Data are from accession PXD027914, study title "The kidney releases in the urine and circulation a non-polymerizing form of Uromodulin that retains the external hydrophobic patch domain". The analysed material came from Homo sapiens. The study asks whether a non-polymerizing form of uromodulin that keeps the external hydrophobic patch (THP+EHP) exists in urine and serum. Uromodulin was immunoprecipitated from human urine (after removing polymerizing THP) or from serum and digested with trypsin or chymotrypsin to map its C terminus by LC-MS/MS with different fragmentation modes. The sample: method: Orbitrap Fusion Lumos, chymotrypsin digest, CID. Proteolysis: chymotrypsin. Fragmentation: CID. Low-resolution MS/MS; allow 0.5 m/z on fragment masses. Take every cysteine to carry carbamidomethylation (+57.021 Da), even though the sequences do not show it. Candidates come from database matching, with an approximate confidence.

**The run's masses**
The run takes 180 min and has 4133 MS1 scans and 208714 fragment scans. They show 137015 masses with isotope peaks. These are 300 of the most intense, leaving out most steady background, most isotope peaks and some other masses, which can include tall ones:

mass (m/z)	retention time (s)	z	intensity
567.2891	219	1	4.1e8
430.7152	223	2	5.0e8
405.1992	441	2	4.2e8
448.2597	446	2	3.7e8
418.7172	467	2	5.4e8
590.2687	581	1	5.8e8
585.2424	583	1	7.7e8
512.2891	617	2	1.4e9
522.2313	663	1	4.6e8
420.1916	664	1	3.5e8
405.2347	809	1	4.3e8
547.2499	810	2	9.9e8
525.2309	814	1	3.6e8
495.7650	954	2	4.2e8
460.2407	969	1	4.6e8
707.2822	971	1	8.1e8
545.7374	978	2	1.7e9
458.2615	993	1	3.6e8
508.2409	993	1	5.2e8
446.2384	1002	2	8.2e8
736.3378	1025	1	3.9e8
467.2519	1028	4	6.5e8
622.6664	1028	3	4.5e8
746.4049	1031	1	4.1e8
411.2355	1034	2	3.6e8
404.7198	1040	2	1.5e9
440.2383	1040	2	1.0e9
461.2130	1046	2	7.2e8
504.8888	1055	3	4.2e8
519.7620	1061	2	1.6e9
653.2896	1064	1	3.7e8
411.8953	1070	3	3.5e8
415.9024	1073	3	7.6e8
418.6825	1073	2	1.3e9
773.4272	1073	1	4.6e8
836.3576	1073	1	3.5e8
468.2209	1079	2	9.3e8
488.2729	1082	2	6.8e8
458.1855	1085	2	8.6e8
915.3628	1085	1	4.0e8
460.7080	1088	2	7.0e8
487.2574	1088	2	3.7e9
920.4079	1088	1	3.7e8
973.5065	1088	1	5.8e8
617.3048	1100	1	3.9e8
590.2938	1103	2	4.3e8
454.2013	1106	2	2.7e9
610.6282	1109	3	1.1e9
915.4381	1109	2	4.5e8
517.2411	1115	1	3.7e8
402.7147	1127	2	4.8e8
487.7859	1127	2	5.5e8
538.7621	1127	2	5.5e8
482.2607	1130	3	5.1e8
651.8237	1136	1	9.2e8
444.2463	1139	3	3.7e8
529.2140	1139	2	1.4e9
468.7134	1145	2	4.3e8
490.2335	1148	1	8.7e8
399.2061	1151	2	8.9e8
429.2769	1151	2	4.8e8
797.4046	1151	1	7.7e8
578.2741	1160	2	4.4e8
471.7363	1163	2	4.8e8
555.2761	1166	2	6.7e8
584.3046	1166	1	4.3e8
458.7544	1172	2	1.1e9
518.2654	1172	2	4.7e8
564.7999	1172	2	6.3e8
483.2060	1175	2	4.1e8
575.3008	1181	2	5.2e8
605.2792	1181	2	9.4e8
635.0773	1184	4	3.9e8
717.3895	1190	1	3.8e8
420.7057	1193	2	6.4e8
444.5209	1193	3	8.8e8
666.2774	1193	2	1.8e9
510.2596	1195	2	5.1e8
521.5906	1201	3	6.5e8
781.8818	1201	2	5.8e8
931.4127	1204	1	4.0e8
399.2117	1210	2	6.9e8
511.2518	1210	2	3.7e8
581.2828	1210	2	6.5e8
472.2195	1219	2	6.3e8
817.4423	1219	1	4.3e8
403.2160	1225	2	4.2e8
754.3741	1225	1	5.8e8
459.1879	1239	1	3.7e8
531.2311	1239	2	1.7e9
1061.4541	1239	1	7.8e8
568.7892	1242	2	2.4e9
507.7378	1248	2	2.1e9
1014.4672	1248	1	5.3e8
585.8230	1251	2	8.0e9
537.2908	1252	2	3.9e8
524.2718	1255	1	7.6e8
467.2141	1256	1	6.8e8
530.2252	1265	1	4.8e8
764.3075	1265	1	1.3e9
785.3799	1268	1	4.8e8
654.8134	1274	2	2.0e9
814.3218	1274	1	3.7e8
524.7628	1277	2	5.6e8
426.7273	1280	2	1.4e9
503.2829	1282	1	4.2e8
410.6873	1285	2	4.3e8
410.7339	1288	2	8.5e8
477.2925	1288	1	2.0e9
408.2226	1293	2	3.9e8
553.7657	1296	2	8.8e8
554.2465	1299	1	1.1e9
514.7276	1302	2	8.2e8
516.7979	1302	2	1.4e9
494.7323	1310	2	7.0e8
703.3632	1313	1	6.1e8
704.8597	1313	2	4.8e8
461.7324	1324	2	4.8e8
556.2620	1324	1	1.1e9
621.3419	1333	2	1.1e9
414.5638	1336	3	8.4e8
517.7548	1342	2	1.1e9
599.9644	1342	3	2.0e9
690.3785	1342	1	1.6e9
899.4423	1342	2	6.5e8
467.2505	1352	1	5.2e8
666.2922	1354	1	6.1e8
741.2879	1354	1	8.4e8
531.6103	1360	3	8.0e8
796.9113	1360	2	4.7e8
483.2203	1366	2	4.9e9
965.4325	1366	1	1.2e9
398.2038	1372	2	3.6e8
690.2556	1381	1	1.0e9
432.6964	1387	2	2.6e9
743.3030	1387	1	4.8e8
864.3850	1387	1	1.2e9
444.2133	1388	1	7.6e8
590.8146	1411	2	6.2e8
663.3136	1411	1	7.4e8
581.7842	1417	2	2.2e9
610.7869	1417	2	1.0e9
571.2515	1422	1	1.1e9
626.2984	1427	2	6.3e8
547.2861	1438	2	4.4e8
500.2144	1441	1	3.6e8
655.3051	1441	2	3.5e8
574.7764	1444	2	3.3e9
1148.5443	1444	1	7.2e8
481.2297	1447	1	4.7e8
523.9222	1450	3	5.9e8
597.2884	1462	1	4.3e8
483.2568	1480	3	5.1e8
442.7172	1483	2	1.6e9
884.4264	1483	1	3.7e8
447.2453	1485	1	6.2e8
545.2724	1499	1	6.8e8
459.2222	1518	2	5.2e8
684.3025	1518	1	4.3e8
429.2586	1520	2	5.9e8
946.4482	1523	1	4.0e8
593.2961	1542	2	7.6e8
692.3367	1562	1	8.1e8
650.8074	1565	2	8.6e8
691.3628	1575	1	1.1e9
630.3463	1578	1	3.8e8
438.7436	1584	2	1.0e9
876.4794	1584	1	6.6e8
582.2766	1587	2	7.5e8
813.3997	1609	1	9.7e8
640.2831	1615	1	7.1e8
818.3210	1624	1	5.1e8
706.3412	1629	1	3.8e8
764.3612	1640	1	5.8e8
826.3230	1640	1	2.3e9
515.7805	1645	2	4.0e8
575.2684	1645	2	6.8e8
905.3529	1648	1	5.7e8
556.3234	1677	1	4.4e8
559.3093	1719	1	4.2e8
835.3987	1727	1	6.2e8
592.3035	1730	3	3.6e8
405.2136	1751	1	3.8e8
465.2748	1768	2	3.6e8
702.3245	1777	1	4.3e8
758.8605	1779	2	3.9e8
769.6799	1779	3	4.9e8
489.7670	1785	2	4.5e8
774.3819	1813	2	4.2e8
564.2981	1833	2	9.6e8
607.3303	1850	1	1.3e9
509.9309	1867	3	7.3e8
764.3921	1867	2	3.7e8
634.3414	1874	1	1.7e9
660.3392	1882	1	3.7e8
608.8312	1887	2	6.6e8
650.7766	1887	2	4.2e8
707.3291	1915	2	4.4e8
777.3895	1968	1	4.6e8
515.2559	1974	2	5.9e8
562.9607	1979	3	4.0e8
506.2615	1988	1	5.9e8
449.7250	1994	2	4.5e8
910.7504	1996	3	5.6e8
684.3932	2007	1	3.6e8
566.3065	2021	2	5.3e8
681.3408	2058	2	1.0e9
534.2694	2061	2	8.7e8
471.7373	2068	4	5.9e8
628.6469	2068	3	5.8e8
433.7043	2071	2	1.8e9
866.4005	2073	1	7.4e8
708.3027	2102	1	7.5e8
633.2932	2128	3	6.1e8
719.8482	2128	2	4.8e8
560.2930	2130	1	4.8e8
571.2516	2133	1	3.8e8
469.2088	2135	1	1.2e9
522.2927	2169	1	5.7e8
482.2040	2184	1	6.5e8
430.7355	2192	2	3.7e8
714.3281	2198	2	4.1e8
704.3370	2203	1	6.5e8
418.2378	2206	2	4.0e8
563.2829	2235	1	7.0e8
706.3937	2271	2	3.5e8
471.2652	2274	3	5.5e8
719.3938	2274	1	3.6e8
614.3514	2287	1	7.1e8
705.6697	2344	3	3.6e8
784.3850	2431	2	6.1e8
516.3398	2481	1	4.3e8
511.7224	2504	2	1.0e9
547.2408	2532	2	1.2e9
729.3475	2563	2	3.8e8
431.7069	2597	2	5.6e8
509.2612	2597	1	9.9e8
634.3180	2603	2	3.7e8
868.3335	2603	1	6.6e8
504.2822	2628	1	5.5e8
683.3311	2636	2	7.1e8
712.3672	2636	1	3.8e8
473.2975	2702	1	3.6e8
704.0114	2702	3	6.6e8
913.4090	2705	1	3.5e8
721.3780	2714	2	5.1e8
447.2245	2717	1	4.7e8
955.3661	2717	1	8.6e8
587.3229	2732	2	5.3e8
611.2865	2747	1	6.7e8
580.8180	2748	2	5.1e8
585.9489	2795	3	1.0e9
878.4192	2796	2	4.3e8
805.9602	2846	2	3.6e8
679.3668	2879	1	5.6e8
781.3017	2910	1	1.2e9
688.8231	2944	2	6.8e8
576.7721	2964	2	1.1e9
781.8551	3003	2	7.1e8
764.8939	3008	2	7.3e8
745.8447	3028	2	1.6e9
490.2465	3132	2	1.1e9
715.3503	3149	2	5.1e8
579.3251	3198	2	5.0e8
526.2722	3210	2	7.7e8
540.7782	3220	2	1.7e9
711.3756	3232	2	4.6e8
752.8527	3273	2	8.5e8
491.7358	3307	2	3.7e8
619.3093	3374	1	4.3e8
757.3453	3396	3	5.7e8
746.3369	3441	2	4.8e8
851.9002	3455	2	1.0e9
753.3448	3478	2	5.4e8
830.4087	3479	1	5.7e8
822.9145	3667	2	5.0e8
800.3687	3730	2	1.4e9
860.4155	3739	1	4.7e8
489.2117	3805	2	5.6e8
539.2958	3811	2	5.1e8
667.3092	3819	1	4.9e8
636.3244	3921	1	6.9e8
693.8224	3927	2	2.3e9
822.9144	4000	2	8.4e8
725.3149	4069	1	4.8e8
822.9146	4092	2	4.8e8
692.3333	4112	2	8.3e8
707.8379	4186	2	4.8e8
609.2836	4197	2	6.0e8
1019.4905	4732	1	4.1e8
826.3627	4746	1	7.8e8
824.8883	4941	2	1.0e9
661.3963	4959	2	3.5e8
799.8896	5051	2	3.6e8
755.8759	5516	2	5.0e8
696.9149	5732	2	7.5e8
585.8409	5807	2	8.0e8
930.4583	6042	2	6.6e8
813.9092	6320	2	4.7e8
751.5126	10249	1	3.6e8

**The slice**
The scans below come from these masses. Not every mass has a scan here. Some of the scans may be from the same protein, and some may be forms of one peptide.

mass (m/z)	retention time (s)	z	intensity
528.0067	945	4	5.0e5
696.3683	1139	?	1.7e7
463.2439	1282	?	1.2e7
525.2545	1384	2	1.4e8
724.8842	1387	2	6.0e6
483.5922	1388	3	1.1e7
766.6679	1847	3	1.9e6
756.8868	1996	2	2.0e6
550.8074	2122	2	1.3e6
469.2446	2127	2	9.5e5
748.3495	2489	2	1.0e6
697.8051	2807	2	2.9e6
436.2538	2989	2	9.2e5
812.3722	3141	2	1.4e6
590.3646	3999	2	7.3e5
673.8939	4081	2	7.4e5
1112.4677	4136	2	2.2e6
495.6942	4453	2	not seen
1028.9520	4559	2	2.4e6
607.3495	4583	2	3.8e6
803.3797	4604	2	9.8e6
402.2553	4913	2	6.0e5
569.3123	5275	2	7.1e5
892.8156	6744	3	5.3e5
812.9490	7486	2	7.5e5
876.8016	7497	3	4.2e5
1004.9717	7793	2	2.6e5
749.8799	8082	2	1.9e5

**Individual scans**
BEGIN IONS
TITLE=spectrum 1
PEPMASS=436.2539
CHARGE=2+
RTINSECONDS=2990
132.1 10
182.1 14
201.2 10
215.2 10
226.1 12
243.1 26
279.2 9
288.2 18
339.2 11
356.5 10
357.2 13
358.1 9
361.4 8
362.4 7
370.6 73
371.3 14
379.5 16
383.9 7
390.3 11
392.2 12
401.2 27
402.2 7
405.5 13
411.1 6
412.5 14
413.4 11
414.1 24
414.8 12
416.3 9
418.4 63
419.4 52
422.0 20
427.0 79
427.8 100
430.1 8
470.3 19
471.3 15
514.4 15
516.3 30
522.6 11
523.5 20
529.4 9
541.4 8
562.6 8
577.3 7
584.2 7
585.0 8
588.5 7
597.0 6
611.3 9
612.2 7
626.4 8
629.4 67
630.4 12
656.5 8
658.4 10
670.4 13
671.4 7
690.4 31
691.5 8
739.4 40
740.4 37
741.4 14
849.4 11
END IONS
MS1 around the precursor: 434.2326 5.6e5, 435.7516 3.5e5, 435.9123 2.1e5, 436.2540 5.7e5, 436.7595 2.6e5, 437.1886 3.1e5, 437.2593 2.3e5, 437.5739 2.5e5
Fragment assignments: 132.1: y1, 288.2: y2, 401.2: y3, 514.4: y4, 629.4: y5, 243.1: b2, 358.1: b3, 584.2: b5, 226.1: b2-NH3, 215.2: a2, 427.0: prec-H2O(2+), 402.2: y3 M+1, 630.4: y5 M+1
Interpretation: NQDLIRL
Match probability: 0.99
Competing matches: n/a
Protein: Hemicentin-1 (HMCN1, Q96RW7)

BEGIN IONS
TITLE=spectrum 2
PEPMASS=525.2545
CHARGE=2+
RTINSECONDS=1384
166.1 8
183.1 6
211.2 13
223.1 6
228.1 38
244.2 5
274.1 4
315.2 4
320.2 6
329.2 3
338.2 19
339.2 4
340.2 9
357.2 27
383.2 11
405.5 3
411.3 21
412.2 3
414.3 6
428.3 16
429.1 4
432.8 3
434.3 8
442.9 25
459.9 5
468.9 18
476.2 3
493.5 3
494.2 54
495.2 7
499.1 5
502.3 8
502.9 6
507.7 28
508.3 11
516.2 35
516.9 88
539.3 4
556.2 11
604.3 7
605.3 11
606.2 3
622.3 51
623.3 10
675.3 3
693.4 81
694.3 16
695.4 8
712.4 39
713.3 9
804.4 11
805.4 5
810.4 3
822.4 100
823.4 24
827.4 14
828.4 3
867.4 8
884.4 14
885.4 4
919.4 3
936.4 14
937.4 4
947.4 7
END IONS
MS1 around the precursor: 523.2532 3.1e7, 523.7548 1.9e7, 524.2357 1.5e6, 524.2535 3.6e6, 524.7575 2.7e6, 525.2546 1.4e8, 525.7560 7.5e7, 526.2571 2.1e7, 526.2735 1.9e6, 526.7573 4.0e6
Fragment assignments: no assignments
Interpretation: unassigned

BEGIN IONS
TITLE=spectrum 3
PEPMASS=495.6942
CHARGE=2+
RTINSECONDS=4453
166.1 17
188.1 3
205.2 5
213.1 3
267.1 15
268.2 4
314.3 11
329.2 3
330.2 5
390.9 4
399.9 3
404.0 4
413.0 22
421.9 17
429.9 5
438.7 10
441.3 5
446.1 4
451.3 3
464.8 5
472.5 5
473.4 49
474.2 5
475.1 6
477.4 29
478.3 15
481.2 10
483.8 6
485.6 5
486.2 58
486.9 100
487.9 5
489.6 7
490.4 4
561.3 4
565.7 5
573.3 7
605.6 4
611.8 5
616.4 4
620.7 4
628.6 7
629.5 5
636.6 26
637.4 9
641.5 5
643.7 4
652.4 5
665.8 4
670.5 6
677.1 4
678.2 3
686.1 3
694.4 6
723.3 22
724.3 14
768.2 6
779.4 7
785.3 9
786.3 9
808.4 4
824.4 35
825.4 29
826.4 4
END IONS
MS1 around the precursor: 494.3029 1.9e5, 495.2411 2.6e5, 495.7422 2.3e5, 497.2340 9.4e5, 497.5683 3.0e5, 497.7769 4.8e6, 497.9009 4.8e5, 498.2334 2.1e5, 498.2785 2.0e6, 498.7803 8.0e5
Fragment assignments: no assignments
Interpretation: no confident match

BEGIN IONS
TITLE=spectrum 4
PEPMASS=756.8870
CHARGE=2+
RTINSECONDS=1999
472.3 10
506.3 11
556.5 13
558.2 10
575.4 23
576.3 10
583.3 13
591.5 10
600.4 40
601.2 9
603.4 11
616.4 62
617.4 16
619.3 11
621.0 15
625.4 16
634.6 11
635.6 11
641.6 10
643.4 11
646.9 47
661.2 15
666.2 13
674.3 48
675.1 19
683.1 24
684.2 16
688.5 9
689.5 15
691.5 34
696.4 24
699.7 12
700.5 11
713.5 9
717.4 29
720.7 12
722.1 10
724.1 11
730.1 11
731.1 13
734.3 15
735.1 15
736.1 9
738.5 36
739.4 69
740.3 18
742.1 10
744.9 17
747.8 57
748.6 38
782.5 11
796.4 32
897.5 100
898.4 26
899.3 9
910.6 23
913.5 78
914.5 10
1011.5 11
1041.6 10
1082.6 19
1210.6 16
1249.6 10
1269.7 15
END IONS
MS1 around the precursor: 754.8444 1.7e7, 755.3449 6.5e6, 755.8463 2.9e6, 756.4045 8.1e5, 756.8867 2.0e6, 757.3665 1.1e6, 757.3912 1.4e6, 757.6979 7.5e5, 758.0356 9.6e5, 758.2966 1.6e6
Fragment assignments: 603.4: y6, 717.4: y7, 913.5: y9, 1041.6: y10, 472.3: b4, 600.4: b5, 796.4: b7, 910.6: b8, 1011.5: b9, 1082.6: b10, 1210.6: b11, 583.3: b5-NH3, 1249.6: b12-H2O, 691.5: b13(2+) or y13-H2O(2+), 747.8: prec-H2O(2+), 601.2: b5 M+1, 914.5: y9 M+1
Interpretation: LKDDQPVNTAQGNL
Match probability: 0.99
Competing matches: n/a
Protein: Hemicentin-1 (HMCN1, Q96RW7)

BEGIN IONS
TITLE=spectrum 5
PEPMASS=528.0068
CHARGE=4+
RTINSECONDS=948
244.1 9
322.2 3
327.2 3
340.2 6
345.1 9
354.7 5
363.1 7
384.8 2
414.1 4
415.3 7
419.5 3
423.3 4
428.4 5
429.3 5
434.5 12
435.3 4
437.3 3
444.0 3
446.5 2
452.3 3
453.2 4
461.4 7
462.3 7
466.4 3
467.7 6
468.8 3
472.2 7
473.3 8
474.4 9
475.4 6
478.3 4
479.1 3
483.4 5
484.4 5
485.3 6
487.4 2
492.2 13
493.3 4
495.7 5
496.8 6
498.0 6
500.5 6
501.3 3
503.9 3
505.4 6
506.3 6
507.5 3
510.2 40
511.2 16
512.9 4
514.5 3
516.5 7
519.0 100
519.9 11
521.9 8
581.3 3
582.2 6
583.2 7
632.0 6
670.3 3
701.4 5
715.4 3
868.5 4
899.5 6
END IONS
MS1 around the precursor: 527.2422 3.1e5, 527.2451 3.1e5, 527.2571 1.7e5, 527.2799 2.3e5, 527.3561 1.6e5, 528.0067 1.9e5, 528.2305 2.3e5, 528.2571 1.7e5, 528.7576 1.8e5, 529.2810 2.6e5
Fragment assignments: 583.2: y5, 244.1: b3, 474.4: b13-H2O(3+), 345.1: a4
Interpretation: ADGQ[Deamidated]M[Oxidation]LHIKKAEVSDTGQY with an M+1 precursor
Match probability: 0.65
Competing matches: ADGQM[Oxidation]LHIKKAEVSDTGQ[Deamidated]Y with an M+1 precursor (0.15); ADGQM[Oxidation]LHIKKAEVSDTGQY with an M+2 precursor (0.10)
Protein: Hemicentin-1 (HMCN1, Q96RW7)

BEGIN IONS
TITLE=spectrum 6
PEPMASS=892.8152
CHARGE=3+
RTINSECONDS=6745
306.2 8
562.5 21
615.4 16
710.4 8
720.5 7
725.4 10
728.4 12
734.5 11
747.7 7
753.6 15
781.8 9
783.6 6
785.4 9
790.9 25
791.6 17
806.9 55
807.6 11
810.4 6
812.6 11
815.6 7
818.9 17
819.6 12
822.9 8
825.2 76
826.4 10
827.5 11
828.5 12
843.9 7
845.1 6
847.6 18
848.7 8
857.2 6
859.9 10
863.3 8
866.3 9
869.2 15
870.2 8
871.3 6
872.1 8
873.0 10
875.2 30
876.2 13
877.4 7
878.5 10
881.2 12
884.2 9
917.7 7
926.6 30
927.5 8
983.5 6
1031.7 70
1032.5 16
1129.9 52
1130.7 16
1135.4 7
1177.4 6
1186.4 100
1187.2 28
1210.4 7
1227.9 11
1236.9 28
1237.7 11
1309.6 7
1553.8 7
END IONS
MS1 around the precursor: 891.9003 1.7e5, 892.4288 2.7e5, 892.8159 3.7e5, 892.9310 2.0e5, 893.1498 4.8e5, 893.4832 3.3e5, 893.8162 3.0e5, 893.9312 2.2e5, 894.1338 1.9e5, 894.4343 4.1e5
Fragment assignments: 306.2: y2, 615.4: y5, 728.4: y6, 983.5: y9, 1553.8: y14, 562.5: b10(2+), 783.6: b14(2+), 847.6: b15(2+), 1031.7: b19(2+), 1129.9: b21(2+), 753.6: b21(3+), 1186.4: b22(2+), 1236.9: b23(2+), 710.4: y6-H2O, 878.5: b8-NH3, 917.7: b17-H2O(2+), 1227.9: b23-H2O(2+), 825.2: y7 or b23(3+), 926.6: y8 or b17(2+)
Interpretation: KVQVGQRVDIPCNAQGTPLPVITW
Match probability: 0.90
Competing matches: n/a
Protein: Hemicentin-1 (HMCN1, Q96RW7)

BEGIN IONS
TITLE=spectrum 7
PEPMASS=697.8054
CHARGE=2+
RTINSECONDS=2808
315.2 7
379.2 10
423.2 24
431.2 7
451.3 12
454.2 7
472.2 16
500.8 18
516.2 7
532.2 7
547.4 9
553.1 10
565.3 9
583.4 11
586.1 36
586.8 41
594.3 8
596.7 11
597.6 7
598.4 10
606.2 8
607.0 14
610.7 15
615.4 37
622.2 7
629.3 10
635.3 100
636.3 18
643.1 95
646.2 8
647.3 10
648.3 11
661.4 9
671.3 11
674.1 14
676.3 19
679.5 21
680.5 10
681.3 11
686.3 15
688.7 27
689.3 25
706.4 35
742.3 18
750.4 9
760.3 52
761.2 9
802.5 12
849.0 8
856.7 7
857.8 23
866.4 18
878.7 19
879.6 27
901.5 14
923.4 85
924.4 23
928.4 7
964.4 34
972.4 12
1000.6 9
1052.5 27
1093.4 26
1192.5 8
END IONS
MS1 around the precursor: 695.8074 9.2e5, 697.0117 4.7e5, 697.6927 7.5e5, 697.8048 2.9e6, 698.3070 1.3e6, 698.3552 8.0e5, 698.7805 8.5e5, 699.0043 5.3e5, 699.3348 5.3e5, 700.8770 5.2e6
Fragment assignments: 423.2: y3, 635.3: y5, 706.4: y6, 866.4: y7, 923.4: y8, 1052.5: y9, 583.4: y10(2+), 472.2: b5, 760.3: b8, 972.4: b10, 615.4: b12(2+), 454.2: b5-H2O, 671.3: b7-H2O, 742.3: b8-H2O, 315.2: a4, 636.3: y5 M+1, 761.2: b8 M+1, 924.4: y8 M+1
Interpretation: GGDLEGCAPDTRF
Match probability: 0.99
Competing matches: n/a
Protein: E3 ubiquitin-protein ligase RNF149 (RNF149, Q8NC42)

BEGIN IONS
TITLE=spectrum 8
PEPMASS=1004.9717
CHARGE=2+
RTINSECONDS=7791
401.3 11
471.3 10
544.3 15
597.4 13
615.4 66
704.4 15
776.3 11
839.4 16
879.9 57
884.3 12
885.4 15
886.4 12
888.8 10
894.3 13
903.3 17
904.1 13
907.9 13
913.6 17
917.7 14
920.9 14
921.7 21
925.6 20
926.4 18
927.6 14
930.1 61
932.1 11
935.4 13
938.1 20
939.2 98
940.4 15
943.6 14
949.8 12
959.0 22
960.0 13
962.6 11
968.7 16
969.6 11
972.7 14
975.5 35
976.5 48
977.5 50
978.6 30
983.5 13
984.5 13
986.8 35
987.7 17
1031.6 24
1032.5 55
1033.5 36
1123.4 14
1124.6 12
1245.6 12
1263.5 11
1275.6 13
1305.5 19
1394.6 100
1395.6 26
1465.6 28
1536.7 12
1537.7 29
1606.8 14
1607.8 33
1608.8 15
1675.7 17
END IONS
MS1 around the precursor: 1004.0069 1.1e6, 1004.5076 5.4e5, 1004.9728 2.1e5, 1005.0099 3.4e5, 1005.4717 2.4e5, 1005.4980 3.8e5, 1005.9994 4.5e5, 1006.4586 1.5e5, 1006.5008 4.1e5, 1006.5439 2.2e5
Fragment assignments: 704.4: y7, 977.5: y10, 1394.6: y13, 1465.6: y14, 1675.7: y16, 544.3: b5, 615.4: b6, 1032.5: b9, 1305.5: b12, 597.4: b6-H2O, 978.6: y10 M+1, 1033.5: b9 M+1, 1395.6: y13 M+1
Interpretation: SVFPLAPCCGDTPSSTVTL
Match probability: 0.90
Competing matches: n/a

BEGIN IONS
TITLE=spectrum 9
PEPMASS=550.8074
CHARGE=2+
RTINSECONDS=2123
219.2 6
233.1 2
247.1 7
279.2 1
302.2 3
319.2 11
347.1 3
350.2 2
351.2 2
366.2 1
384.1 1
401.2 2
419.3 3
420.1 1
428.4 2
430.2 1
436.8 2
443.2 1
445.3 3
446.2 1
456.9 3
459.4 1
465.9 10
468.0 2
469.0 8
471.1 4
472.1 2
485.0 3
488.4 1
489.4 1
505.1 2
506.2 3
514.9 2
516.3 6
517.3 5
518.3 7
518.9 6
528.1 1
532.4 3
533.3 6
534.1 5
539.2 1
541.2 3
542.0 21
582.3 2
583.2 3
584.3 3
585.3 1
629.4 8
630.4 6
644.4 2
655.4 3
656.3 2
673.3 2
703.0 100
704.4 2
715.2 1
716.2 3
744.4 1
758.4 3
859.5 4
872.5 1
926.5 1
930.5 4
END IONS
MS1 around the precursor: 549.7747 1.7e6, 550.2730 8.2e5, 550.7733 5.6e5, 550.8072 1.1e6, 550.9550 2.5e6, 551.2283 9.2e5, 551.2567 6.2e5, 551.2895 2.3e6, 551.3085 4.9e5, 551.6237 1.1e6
Fragment assignments: 401.2: y3, 516.3: y4, 644.4: y5, 758.4: y6, 859.5: y7, 930.5: y8, 465.9: y8(2+), 542.0: prec-H2O(2+)
Interpretation: GIATNQDLIR
Match probability: 0.90
Competing matches: n/a
Protein: Hemicentin-1 (HMCN1, Q96RW7)

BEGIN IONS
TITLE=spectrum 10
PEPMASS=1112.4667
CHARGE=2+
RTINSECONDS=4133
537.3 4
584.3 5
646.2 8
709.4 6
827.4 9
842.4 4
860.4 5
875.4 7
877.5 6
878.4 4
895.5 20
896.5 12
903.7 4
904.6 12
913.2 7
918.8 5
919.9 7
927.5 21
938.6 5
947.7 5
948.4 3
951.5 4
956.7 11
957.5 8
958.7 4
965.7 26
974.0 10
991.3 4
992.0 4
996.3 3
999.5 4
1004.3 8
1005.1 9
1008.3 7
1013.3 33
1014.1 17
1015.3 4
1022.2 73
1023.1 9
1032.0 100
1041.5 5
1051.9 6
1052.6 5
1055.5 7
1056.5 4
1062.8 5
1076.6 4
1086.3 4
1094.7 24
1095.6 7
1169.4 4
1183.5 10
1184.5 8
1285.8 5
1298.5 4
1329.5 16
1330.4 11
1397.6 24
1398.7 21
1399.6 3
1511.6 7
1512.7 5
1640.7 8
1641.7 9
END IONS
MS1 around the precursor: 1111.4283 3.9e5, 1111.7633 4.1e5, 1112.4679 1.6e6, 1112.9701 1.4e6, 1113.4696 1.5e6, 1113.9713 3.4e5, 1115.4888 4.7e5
Fragment assignments: 584.3: y4, 827.4: y6, 1041.5: y8, 1169.4: y9, 1329.5: y10, 537.3: b6, 709.4: b8, 895.5: b10, 1055.5: b11, 1183.5: b12, 1298.5: b13, 1397.6: b14, 1511.6: b15, 1640.7: b16, 965.7: b18(2+), 1022.2: b19(2+), 877.5: b10-H2O, 878.4: b10-H2O M+1, 896.5: b10 M+1, 1056.5: b11 M+1, 1184.5: b12 M+1, 1330.4: y10 M+1, 1398.7: b14 M+1, 1512.7: b15 M+1, 1641.7: b16 M+1
Interpretation: HLSGAAGDSVCQDVNECELY
Match probability: 0.99
Competing matches: n/a
Protein: Fibulin-7 (FBLN7, Q53RD9)

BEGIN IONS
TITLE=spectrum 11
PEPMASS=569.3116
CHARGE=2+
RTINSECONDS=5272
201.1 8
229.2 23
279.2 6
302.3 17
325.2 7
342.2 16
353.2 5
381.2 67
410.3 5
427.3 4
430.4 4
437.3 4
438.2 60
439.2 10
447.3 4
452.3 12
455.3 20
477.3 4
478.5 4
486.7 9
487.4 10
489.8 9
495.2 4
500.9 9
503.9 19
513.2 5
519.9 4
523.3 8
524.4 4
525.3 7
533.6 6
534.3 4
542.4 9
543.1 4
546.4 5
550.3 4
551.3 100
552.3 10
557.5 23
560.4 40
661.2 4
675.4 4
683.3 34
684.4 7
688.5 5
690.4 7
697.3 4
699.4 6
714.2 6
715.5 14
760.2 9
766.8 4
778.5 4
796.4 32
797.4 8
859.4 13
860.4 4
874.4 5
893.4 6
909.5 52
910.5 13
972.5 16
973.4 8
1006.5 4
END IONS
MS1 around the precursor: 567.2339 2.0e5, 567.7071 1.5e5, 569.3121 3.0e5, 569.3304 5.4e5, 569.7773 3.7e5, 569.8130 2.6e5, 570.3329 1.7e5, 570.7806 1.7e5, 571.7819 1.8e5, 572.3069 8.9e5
Fragment assignments: 439.2: y4, 683.3: y6, 796.4: y7, 909.5: y8, 519.9: y9(2+), 229.2: b2, 342.2: b3, 455.3: b4, 699.4: b6, 893.4: b8, 1006.5: b9, 503.9: b9(2+), 550.3: y5-H2O, 778.5: y7-H2O, 437.3: b4-H2O, 201.1: a2, 427.3: a4, 560.4: prec-H2O(2+), 684.4: y6 M+1, 797.4: y7 M+1, 910.5: y8 M+1
Interpretation: VEILDEGHIL
Match probability: 0.99
Competing matches: n/a
Protein: Hemicentin-1 (HMCN1, Q96RW7)

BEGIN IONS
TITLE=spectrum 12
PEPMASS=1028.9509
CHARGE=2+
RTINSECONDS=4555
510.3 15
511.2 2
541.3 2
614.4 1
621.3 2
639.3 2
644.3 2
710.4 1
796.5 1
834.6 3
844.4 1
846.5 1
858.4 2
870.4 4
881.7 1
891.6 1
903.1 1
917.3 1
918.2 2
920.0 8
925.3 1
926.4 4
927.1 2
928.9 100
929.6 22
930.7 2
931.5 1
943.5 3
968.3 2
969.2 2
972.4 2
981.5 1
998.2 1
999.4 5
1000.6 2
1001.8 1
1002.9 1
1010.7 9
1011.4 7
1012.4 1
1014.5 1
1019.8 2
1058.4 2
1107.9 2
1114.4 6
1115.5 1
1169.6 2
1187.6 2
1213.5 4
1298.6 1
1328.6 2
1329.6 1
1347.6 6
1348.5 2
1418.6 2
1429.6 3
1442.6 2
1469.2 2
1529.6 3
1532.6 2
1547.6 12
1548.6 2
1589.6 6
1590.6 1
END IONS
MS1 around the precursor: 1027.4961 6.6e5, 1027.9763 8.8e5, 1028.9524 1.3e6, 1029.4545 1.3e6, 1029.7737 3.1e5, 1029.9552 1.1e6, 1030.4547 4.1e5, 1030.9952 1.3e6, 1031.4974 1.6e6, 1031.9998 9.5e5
Fragment assignments: 858.4: a8, 972.4: a10, 1187.6: a12
Interpretation: HGSYEALKGGNTTEAMEDF
Match probability: 0.60
Competing matches: NEDSAANGSAETSALDTGFSL (0.15)
Protein: Calpain-3 (CAPN3, P20807), if the peptide is right

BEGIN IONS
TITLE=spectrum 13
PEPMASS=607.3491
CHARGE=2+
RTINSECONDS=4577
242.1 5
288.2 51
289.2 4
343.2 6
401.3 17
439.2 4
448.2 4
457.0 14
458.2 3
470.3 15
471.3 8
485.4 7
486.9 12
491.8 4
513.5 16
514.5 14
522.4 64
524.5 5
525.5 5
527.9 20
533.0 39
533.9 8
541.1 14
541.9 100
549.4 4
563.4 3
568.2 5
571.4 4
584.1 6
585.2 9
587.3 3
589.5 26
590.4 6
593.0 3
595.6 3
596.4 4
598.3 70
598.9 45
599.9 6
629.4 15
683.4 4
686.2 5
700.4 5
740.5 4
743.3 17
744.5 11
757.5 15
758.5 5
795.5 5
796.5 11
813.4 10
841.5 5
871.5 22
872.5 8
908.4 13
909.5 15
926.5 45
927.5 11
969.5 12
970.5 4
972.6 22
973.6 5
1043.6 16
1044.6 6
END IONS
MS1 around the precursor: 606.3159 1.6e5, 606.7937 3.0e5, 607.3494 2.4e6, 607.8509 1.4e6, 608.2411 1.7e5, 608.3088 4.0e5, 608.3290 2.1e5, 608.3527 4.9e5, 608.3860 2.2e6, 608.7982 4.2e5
Relative to scan 9, the neutral mass is about 113.08 Da heavier. Shifted by that mass: that scan's y4 to 629.4 (y5 here), y5 to 757.5 (y6 here), y6 to 871.5 (y7 here), y7 to 972.6 (y8 here), y8 to 1043.6 (y9 here).
Fragment assignments: 288.2: y2, 401.3: y3, 629.4: y5, 757.5: y6, 871.5: y7, 972.6: y8, 486.9: y8(2+), 1043.6: y9, 522.4: y9(2+), 242.1: b3, 343.2: b4, 585.2: b6, 700.4: b7, 813.4: b8, 926.5: b9, 541.9: b10(2+), 740.5: y6-NH3, 513.5: y9-H2O(2+), 439.2: b5-H2O, 795.5: b8-H2O, 796.5: b8-NH3, 908.4: b9-H2O, 909.5: b9-NH3, 598.3: prec-H2O(2+), 758.5: y6 M+1, 872.5: y7 M+1, 927.5: b9 M+1, 973.6: y8 M+1, 1044.6: y9 M+1
Interpretation: GIATNQDLIRL
Match probability: 0.99
Competing matches: n/a
Protein: Hemicentin-1 (HMCN1, Q96RW7)

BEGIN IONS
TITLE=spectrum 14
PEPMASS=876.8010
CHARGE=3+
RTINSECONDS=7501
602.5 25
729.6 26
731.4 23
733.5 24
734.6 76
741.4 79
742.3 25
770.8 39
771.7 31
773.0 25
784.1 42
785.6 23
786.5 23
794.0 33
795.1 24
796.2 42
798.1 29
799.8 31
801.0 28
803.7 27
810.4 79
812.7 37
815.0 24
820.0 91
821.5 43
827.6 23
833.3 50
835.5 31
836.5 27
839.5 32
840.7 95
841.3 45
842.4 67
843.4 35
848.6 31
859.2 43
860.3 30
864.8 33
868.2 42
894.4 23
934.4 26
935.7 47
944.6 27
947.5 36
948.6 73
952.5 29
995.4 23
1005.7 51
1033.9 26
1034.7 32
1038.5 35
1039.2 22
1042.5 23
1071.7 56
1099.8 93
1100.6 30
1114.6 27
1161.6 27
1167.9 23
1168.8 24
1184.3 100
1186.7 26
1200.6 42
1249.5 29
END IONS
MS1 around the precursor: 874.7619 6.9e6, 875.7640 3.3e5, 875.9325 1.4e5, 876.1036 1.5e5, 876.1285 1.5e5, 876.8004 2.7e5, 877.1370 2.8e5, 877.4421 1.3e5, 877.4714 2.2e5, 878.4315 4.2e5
Fragment assignments: 741.4: y7, 842.4: y8, 1042.5: y10, 734.6: y14(2+), 784.1: y15(2+), 1099.8: y21(2+), 821.5: b8, 934.4: b9, 1161.6: b11, 794.0: b15(2+), 894.4: b17(2+), 944.6: b18(2+), 1249.5: b24(2+), 742.3: y7 M+1, 843.4: y8 M+1
Interpretation: DVSEPPPVIQVPNN[Deamidated]VTVTPGERAVL
Match probability: 0.50
Competing matches: DVSEPPPVIQVPN[Deamidated]NVTVTPGERAVL (0.40)
Protein: Hemicentin-1 (HMCN1, Q96RW7)

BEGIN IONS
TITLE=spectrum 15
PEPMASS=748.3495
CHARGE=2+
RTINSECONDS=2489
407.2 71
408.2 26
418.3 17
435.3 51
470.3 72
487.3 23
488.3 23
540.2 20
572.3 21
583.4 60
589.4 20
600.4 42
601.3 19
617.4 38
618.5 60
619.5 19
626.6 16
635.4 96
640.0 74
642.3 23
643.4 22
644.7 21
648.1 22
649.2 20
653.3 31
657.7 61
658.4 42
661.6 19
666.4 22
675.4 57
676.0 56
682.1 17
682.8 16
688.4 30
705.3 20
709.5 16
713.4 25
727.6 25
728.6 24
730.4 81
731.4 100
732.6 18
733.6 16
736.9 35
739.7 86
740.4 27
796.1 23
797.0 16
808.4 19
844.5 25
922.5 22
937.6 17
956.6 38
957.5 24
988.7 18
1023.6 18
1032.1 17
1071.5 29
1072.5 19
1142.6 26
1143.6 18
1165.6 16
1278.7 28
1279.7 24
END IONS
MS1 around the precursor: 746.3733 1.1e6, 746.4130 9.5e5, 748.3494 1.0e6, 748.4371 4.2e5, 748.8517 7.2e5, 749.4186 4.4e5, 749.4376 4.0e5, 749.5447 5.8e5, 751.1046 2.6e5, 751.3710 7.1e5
Fragment assignments: 540.2: y5, 653.3: y6, 600.4: b5, 956.6: b8, 1071.5: b9, 1142.6: b10, 572.3: a5, 739.7: prec-H2O(2+), 601.3: b5 M+1, 957.5: b8 M+1, 1072.5: b9 M+1, 1143.6: b10 M+1
Interpretation: KIQETQDLDAGDY
Match probability: 0.99
Competing matches: n/a
Protein: Hemicentin-1 (HMCN1, Q96RW7)

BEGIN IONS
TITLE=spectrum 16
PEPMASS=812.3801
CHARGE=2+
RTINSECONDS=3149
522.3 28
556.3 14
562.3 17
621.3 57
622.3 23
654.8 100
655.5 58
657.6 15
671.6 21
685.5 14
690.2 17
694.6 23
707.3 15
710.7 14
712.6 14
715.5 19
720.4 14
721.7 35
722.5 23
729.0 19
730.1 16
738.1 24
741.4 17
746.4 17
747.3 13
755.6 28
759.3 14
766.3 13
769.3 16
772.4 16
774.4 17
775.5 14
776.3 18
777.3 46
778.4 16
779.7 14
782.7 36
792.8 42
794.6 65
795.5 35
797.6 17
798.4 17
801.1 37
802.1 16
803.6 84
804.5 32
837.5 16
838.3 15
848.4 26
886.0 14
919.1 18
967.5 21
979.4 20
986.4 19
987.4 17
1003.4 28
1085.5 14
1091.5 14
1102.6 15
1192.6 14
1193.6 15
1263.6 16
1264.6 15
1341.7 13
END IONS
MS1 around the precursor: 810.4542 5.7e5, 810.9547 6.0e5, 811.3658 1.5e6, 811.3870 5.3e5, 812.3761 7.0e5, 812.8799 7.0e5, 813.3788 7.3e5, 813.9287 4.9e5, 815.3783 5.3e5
Fragment assignments: 522.3: y4, 621.3: y5, 720.4: y6, 777.3: y7, 848.4: y8, 1091.5: y10, 1192.6: y11, 1263.6: y12, 776.3: b7, 1003.4: b10, 1102.6: b11, 759.3: b7-NH3, 986.4: b10-NH3, 1085.5: b11-NH3, 803.6: prec-H2O(2+), 622.3: y5 M+1, 778.4: y7 M+1, 1264.6: y12 M+1
Interpretation: TCVATNEAGVVERSM
Match probability: 0.99
Competing matches: n/a
Protein: Hemicentin-1 (HMCN1, Q96RW7)

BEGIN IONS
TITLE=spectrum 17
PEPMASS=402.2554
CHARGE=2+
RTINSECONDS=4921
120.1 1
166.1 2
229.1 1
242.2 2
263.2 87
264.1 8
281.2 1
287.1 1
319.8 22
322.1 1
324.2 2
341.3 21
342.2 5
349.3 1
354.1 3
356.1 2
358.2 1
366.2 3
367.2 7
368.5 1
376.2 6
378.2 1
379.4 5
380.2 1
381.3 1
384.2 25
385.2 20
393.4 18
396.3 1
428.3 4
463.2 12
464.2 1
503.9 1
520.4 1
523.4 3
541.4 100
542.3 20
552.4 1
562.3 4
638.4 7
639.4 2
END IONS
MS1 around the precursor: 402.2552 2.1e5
Fragment assignments: 166.1: y1, 263.2: y2, 376.2: y3, 463.2: y4, 562.3: y5, 242.2: b2, 341.3: b3, 428.3: b4, 541.4: b5, 638.4: b6, 319.8: b6(2+), 523.4: b5-H2O, 393.4: prec-H2O(2+), 464.2: y4 M+1, 542.3: b5 M+1, 639.4: b6 M+1
Interpretation: KLVSLPF
Match probability: 0.99
Competing matches: n/a
Protein: Hemicentin-1 (HMCN1, Q96RW7)

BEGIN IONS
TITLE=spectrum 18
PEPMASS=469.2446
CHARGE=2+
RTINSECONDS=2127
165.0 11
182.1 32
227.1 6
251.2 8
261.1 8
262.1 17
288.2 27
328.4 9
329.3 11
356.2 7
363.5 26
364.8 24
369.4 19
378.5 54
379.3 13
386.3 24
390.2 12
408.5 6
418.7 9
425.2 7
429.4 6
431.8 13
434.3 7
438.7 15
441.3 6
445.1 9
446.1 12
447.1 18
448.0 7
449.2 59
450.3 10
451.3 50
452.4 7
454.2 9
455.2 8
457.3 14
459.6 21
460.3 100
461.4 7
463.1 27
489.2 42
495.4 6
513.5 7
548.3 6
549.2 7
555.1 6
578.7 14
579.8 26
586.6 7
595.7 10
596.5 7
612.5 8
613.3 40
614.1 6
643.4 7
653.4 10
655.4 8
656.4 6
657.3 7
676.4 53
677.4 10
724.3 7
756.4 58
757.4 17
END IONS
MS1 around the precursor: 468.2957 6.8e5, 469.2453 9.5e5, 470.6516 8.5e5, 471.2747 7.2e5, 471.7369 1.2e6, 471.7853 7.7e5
Fragment assignments: 182.1: y1, 449.2: y4, 548.3: y5, 676.4: y6, 418.7: y7(2+), 262.1: b2, 390.2: b3, 489.2: b4, 643.4: b6, 756.4: b7, 460.3: prec-H2O(2+), 450.3: y4 M+1, 677.4: y6 M+1, 757.4: b7 M+1
Interpretation: TCKVPGLY
Match probability: 0.99
Competing matches: n/a
Protein: Complement C1q subcomponent subunit B (C1QB, P02746) (or a close relative)

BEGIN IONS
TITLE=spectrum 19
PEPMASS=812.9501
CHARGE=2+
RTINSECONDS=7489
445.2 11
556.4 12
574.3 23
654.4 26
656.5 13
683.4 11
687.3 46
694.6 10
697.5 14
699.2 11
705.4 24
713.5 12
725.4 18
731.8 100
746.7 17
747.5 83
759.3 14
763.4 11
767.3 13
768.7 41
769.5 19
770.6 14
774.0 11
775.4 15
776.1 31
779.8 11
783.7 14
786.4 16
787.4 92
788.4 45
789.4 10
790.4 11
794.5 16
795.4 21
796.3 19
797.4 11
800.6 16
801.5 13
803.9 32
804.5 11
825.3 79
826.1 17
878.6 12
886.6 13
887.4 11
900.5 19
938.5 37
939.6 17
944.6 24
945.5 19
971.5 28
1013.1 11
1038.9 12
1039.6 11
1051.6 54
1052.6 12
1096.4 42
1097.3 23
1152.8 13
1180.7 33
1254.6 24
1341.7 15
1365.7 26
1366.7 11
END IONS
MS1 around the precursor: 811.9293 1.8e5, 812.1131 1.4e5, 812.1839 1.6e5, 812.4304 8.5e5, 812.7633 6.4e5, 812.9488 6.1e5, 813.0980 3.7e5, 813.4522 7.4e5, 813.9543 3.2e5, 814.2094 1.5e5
Fragment assignments: 445.2: y4, 574.3: y5, 687.3: y6, 786.4: y7, 900.5: y8, 971.5: y9, 1254.6: y12, 1341.7: y13, 654.4: b7, 725.4: b8, 938.5: b10, 1051.6: b11, 1180.7: b12, 1365.7: b14, 803.9: prec-H2O(2+), 939.6: b10 M+1, 1366.7: b14 M+1
Interpretation: IGISPSVANVIEGQQL
Match probability: 0.99
Competing matches: n/a
Protein: Hemicentin-1 (HMCN1, Q96RW7)

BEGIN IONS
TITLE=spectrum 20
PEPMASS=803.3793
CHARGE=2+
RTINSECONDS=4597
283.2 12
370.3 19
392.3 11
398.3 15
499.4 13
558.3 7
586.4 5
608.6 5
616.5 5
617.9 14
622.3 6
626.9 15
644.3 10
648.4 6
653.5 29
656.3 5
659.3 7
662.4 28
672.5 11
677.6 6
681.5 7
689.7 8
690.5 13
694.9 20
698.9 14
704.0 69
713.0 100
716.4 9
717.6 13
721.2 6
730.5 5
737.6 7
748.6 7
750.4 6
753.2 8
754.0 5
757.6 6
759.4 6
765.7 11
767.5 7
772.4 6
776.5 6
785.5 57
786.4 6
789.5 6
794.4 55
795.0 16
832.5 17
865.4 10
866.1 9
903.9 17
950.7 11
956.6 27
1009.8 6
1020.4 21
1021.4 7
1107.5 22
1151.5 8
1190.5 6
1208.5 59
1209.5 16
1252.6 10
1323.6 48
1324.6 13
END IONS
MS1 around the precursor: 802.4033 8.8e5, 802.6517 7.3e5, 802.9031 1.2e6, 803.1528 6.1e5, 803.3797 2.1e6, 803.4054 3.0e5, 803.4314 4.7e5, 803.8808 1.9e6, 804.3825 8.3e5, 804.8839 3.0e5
Fragment assignments: no assignments
Interpretation: not identified

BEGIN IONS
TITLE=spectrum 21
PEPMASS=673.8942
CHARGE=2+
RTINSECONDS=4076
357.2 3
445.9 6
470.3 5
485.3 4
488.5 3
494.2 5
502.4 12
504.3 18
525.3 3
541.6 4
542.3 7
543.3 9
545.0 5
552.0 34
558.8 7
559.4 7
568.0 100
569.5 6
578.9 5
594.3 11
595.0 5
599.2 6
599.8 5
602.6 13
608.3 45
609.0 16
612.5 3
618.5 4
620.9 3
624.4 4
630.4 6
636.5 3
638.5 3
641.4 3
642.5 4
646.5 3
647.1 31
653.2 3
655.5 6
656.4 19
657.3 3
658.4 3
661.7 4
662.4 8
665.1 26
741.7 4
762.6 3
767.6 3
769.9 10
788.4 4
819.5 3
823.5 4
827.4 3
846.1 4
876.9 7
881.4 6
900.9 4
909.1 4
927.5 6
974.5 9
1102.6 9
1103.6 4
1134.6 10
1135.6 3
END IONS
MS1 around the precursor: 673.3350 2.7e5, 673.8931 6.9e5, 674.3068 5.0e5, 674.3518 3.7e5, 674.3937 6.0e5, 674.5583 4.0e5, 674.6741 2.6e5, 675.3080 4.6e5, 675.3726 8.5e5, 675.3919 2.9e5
Fragment assignments: 823.5: y7, 1134.6: y10, 568.0: y10(2+), 974.5: b9, 1102.6: b10, 552.0: b10(2+), 608.3: b11(2+), 665.1: prec-H2O(2+), 1103.6: b10 M+1, 1135.6: y10 M+1
Interpretation: VLPTIQHGQQIL
Match probability: 0.99
Competing matches: n/a
Protein: Hemicentin-1 (HMCN1, Q96RW7)

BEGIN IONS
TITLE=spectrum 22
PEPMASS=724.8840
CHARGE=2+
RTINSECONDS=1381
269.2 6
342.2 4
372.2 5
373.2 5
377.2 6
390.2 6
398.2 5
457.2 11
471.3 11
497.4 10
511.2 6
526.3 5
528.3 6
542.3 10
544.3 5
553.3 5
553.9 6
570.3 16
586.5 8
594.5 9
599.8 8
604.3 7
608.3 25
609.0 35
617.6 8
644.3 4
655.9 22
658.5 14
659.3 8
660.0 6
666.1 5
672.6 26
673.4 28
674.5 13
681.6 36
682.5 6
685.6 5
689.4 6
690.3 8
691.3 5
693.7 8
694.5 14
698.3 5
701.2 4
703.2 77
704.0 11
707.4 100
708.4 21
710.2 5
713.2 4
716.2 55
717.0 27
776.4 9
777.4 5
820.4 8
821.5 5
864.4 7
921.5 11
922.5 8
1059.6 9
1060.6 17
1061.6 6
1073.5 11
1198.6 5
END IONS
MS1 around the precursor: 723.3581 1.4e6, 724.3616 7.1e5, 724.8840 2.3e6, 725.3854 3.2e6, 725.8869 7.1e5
Fragment assignments: 390.2: y3, 673.4: y6, 820.4: y7, 921.5: y8, 617.6: y11(2+), 528.3: b5, 776.4: b7, 1059.6: b10, 672.6: b12(2+), 373.2: y3-NH3, 471.3: y4-H2O, 1060.6: y9-NH3, 511.2: b5-NH3, 1198.6: b11-NH3, 608.3: b11(2+) or y11-H2O(2+), 716.2: prec-H2O(2+), 674.5: y6 M+1, 777.4: b7 M+1, 922.5: y8 M+1, 1061.6: y9-NH3 M+1
Interpretation: TNGVRTFPSVRQS
Match probability: 0.99
Competing matches: n/a

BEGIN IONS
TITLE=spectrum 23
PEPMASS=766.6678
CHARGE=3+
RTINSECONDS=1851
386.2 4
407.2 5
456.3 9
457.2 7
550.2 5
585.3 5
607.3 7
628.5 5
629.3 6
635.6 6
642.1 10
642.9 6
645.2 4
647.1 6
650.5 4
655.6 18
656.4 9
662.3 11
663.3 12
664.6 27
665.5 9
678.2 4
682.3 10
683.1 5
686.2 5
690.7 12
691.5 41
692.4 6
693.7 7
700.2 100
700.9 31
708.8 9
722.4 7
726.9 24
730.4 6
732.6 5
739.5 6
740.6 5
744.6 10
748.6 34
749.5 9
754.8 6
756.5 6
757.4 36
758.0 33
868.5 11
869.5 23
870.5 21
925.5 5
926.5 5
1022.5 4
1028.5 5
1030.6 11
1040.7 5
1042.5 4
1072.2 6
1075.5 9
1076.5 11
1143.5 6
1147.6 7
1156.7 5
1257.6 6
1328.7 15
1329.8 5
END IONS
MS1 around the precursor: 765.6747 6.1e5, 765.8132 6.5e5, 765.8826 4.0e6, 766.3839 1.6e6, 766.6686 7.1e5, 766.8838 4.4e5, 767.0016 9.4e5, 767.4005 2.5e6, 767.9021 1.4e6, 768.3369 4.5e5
Fragment assignments: 739.5: y6, 1028.5: y8, 1143.5: y9, 686.2: y11(2+), 1030.6: y17(2+), 1042.5: b9, 700.2: b12(2+), 1022.5: b17(2+), 682.3: b17(3+), 1072.2: b18(2+), 722.4: y6-NH3, 691.5: b12-H2O(2+)
Interpretation: THNGKTCQDIDECLEQNVH
Match probability: 0.99
Competing matches: n/a
Protein: Hemicentin-1 (HMCN1, Q96RW7)

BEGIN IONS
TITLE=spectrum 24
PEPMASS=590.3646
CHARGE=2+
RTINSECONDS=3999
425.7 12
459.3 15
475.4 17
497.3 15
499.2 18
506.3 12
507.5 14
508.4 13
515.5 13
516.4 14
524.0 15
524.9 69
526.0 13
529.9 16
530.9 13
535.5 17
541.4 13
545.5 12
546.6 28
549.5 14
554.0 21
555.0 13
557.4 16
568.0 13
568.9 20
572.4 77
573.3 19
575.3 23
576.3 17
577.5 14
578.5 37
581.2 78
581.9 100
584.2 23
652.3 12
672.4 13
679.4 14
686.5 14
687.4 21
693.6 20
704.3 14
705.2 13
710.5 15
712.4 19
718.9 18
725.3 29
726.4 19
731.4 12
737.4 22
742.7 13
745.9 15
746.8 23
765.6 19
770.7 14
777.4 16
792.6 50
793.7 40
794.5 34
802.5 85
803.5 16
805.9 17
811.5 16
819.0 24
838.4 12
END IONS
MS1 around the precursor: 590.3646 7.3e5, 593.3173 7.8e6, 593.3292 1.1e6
Fragment assignments: 712.4: y6, 811.5: y7, 524.9: b10(2+), 581.2: prec-H2O(2+)
Interpretation: VAVVVNNPVRL
Match probability: 0.90
Competing matches: n/a
Protein: Hemicentin-1 (HMCN1, Q96RW7)

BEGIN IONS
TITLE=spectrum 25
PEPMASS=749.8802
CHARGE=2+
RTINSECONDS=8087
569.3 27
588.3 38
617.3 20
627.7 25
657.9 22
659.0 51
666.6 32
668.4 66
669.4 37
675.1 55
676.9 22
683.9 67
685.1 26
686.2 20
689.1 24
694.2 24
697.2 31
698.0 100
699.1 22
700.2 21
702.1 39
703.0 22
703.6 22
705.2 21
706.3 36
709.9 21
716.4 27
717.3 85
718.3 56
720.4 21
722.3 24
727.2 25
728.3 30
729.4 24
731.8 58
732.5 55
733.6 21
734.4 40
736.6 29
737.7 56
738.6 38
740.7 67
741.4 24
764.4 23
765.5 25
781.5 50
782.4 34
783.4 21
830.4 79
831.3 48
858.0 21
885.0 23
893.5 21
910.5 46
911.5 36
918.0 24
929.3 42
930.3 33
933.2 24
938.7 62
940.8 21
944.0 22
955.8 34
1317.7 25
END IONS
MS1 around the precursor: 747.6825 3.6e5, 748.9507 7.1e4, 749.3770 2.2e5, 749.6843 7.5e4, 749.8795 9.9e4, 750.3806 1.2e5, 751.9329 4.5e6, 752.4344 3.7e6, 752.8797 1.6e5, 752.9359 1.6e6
Fragment assignments: 588.3: y5, 717.3: y6, 830.4: y7, 929.3: y8, 569.3: b5, 668.4: b6, 781.5: b7, 910.5: b8, 764.4: b7-NH3, 893.5: b8-NH3, 740.7: prec-H2O(2+), 669.4: b6 M+1, 831.3: y7 M+1
Interpretation: ILENVVLEDSGFY with an M+1 precursor
Match probability: 0.90
Competing matches: n/a
Protein: Hemicentin-1 (HMCN1, Q96RW7)

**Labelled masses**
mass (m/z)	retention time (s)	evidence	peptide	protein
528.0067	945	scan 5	ADGQ[Deamidated]M[Oxidation]LHIKKAEVSDTGQY with an M+1 precursor (uncertain)	HMCN1
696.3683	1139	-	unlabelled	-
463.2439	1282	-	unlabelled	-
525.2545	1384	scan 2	unlabelled	-
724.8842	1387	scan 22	TNGVRTFPSVRQS	-
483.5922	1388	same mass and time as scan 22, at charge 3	TNGVRTFPSVRQS	-
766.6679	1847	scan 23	THNGKTCQDIDECLEQNVH	HMCN1
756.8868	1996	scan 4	LKDDQPVNTAQGNL	HMCN1
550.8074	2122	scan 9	GIATNQDLIR	HMCN1
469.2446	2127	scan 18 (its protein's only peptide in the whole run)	TCKVPGLY	C1QB (or a close relative) (rests on one peptide)
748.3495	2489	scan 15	KIQETQDLDAGDY	HMCN1
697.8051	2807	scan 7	GGDLEGCAPDTRF	RNF149
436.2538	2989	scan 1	NQDLIRL	HMCN1
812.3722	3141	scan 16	TCVATNEAGVVERSM	HMCN1
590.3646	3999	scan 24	VAVVVNNPVRL	HMCN1
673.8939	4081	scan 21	VLPTIQHGQQIL	HMCN1
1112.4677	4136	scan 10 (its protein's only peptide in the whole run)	HLSGAAGDSVCQDVNECELY	FBLN7 (rests on one peptide)
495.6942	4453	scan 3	unlabelled	-
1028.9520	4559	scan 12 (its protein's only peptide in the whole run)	HGSYEALKGGNTTEAMEDF (uncertain)	CAPN3, if the peptide is right (rests on one peptide)
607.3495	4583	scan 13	GIATNQDLIRL	HMCN1
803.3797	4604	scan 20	unlabelled	-
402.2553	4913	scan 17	KLVSLPF	HMCN1
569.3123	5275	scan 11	VEILDEGHIL	HMCN1
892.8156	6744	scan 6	KVQVGQRVDIPCNAQGTPLPVITW	HMCN1
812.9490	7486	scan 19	IGISPSVANVIEGQQL	HMCN1
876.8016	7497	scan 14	DVSEPPPVIQVPNN[Deamidated]VTVTPGERAVL (site uncertain)	HMCN1
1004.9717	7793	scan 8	SVFPLAPCCGDTPSSTVTL	-
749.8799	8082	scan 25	ILENVVLEDSGFY with an M+1 precursor	HMCN1

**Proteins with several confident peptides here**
- Scans 1, 4, 5, 6, 9, 11, 13, 14, 15, 16, 17, 19, 21, 23, 24 and 25: 16 peptides of Hemicentin-1 (HMCN1, Q96RW7). These scans cover residues 515-539, 758-770, 892-907, 979-990, 1181-1204, 1861-1874, 2021-2031, 2339-2348, 3110-3128, 4225-4237, 4418-4432, 5464-5482 and 5537-5554 of its 5635 residues.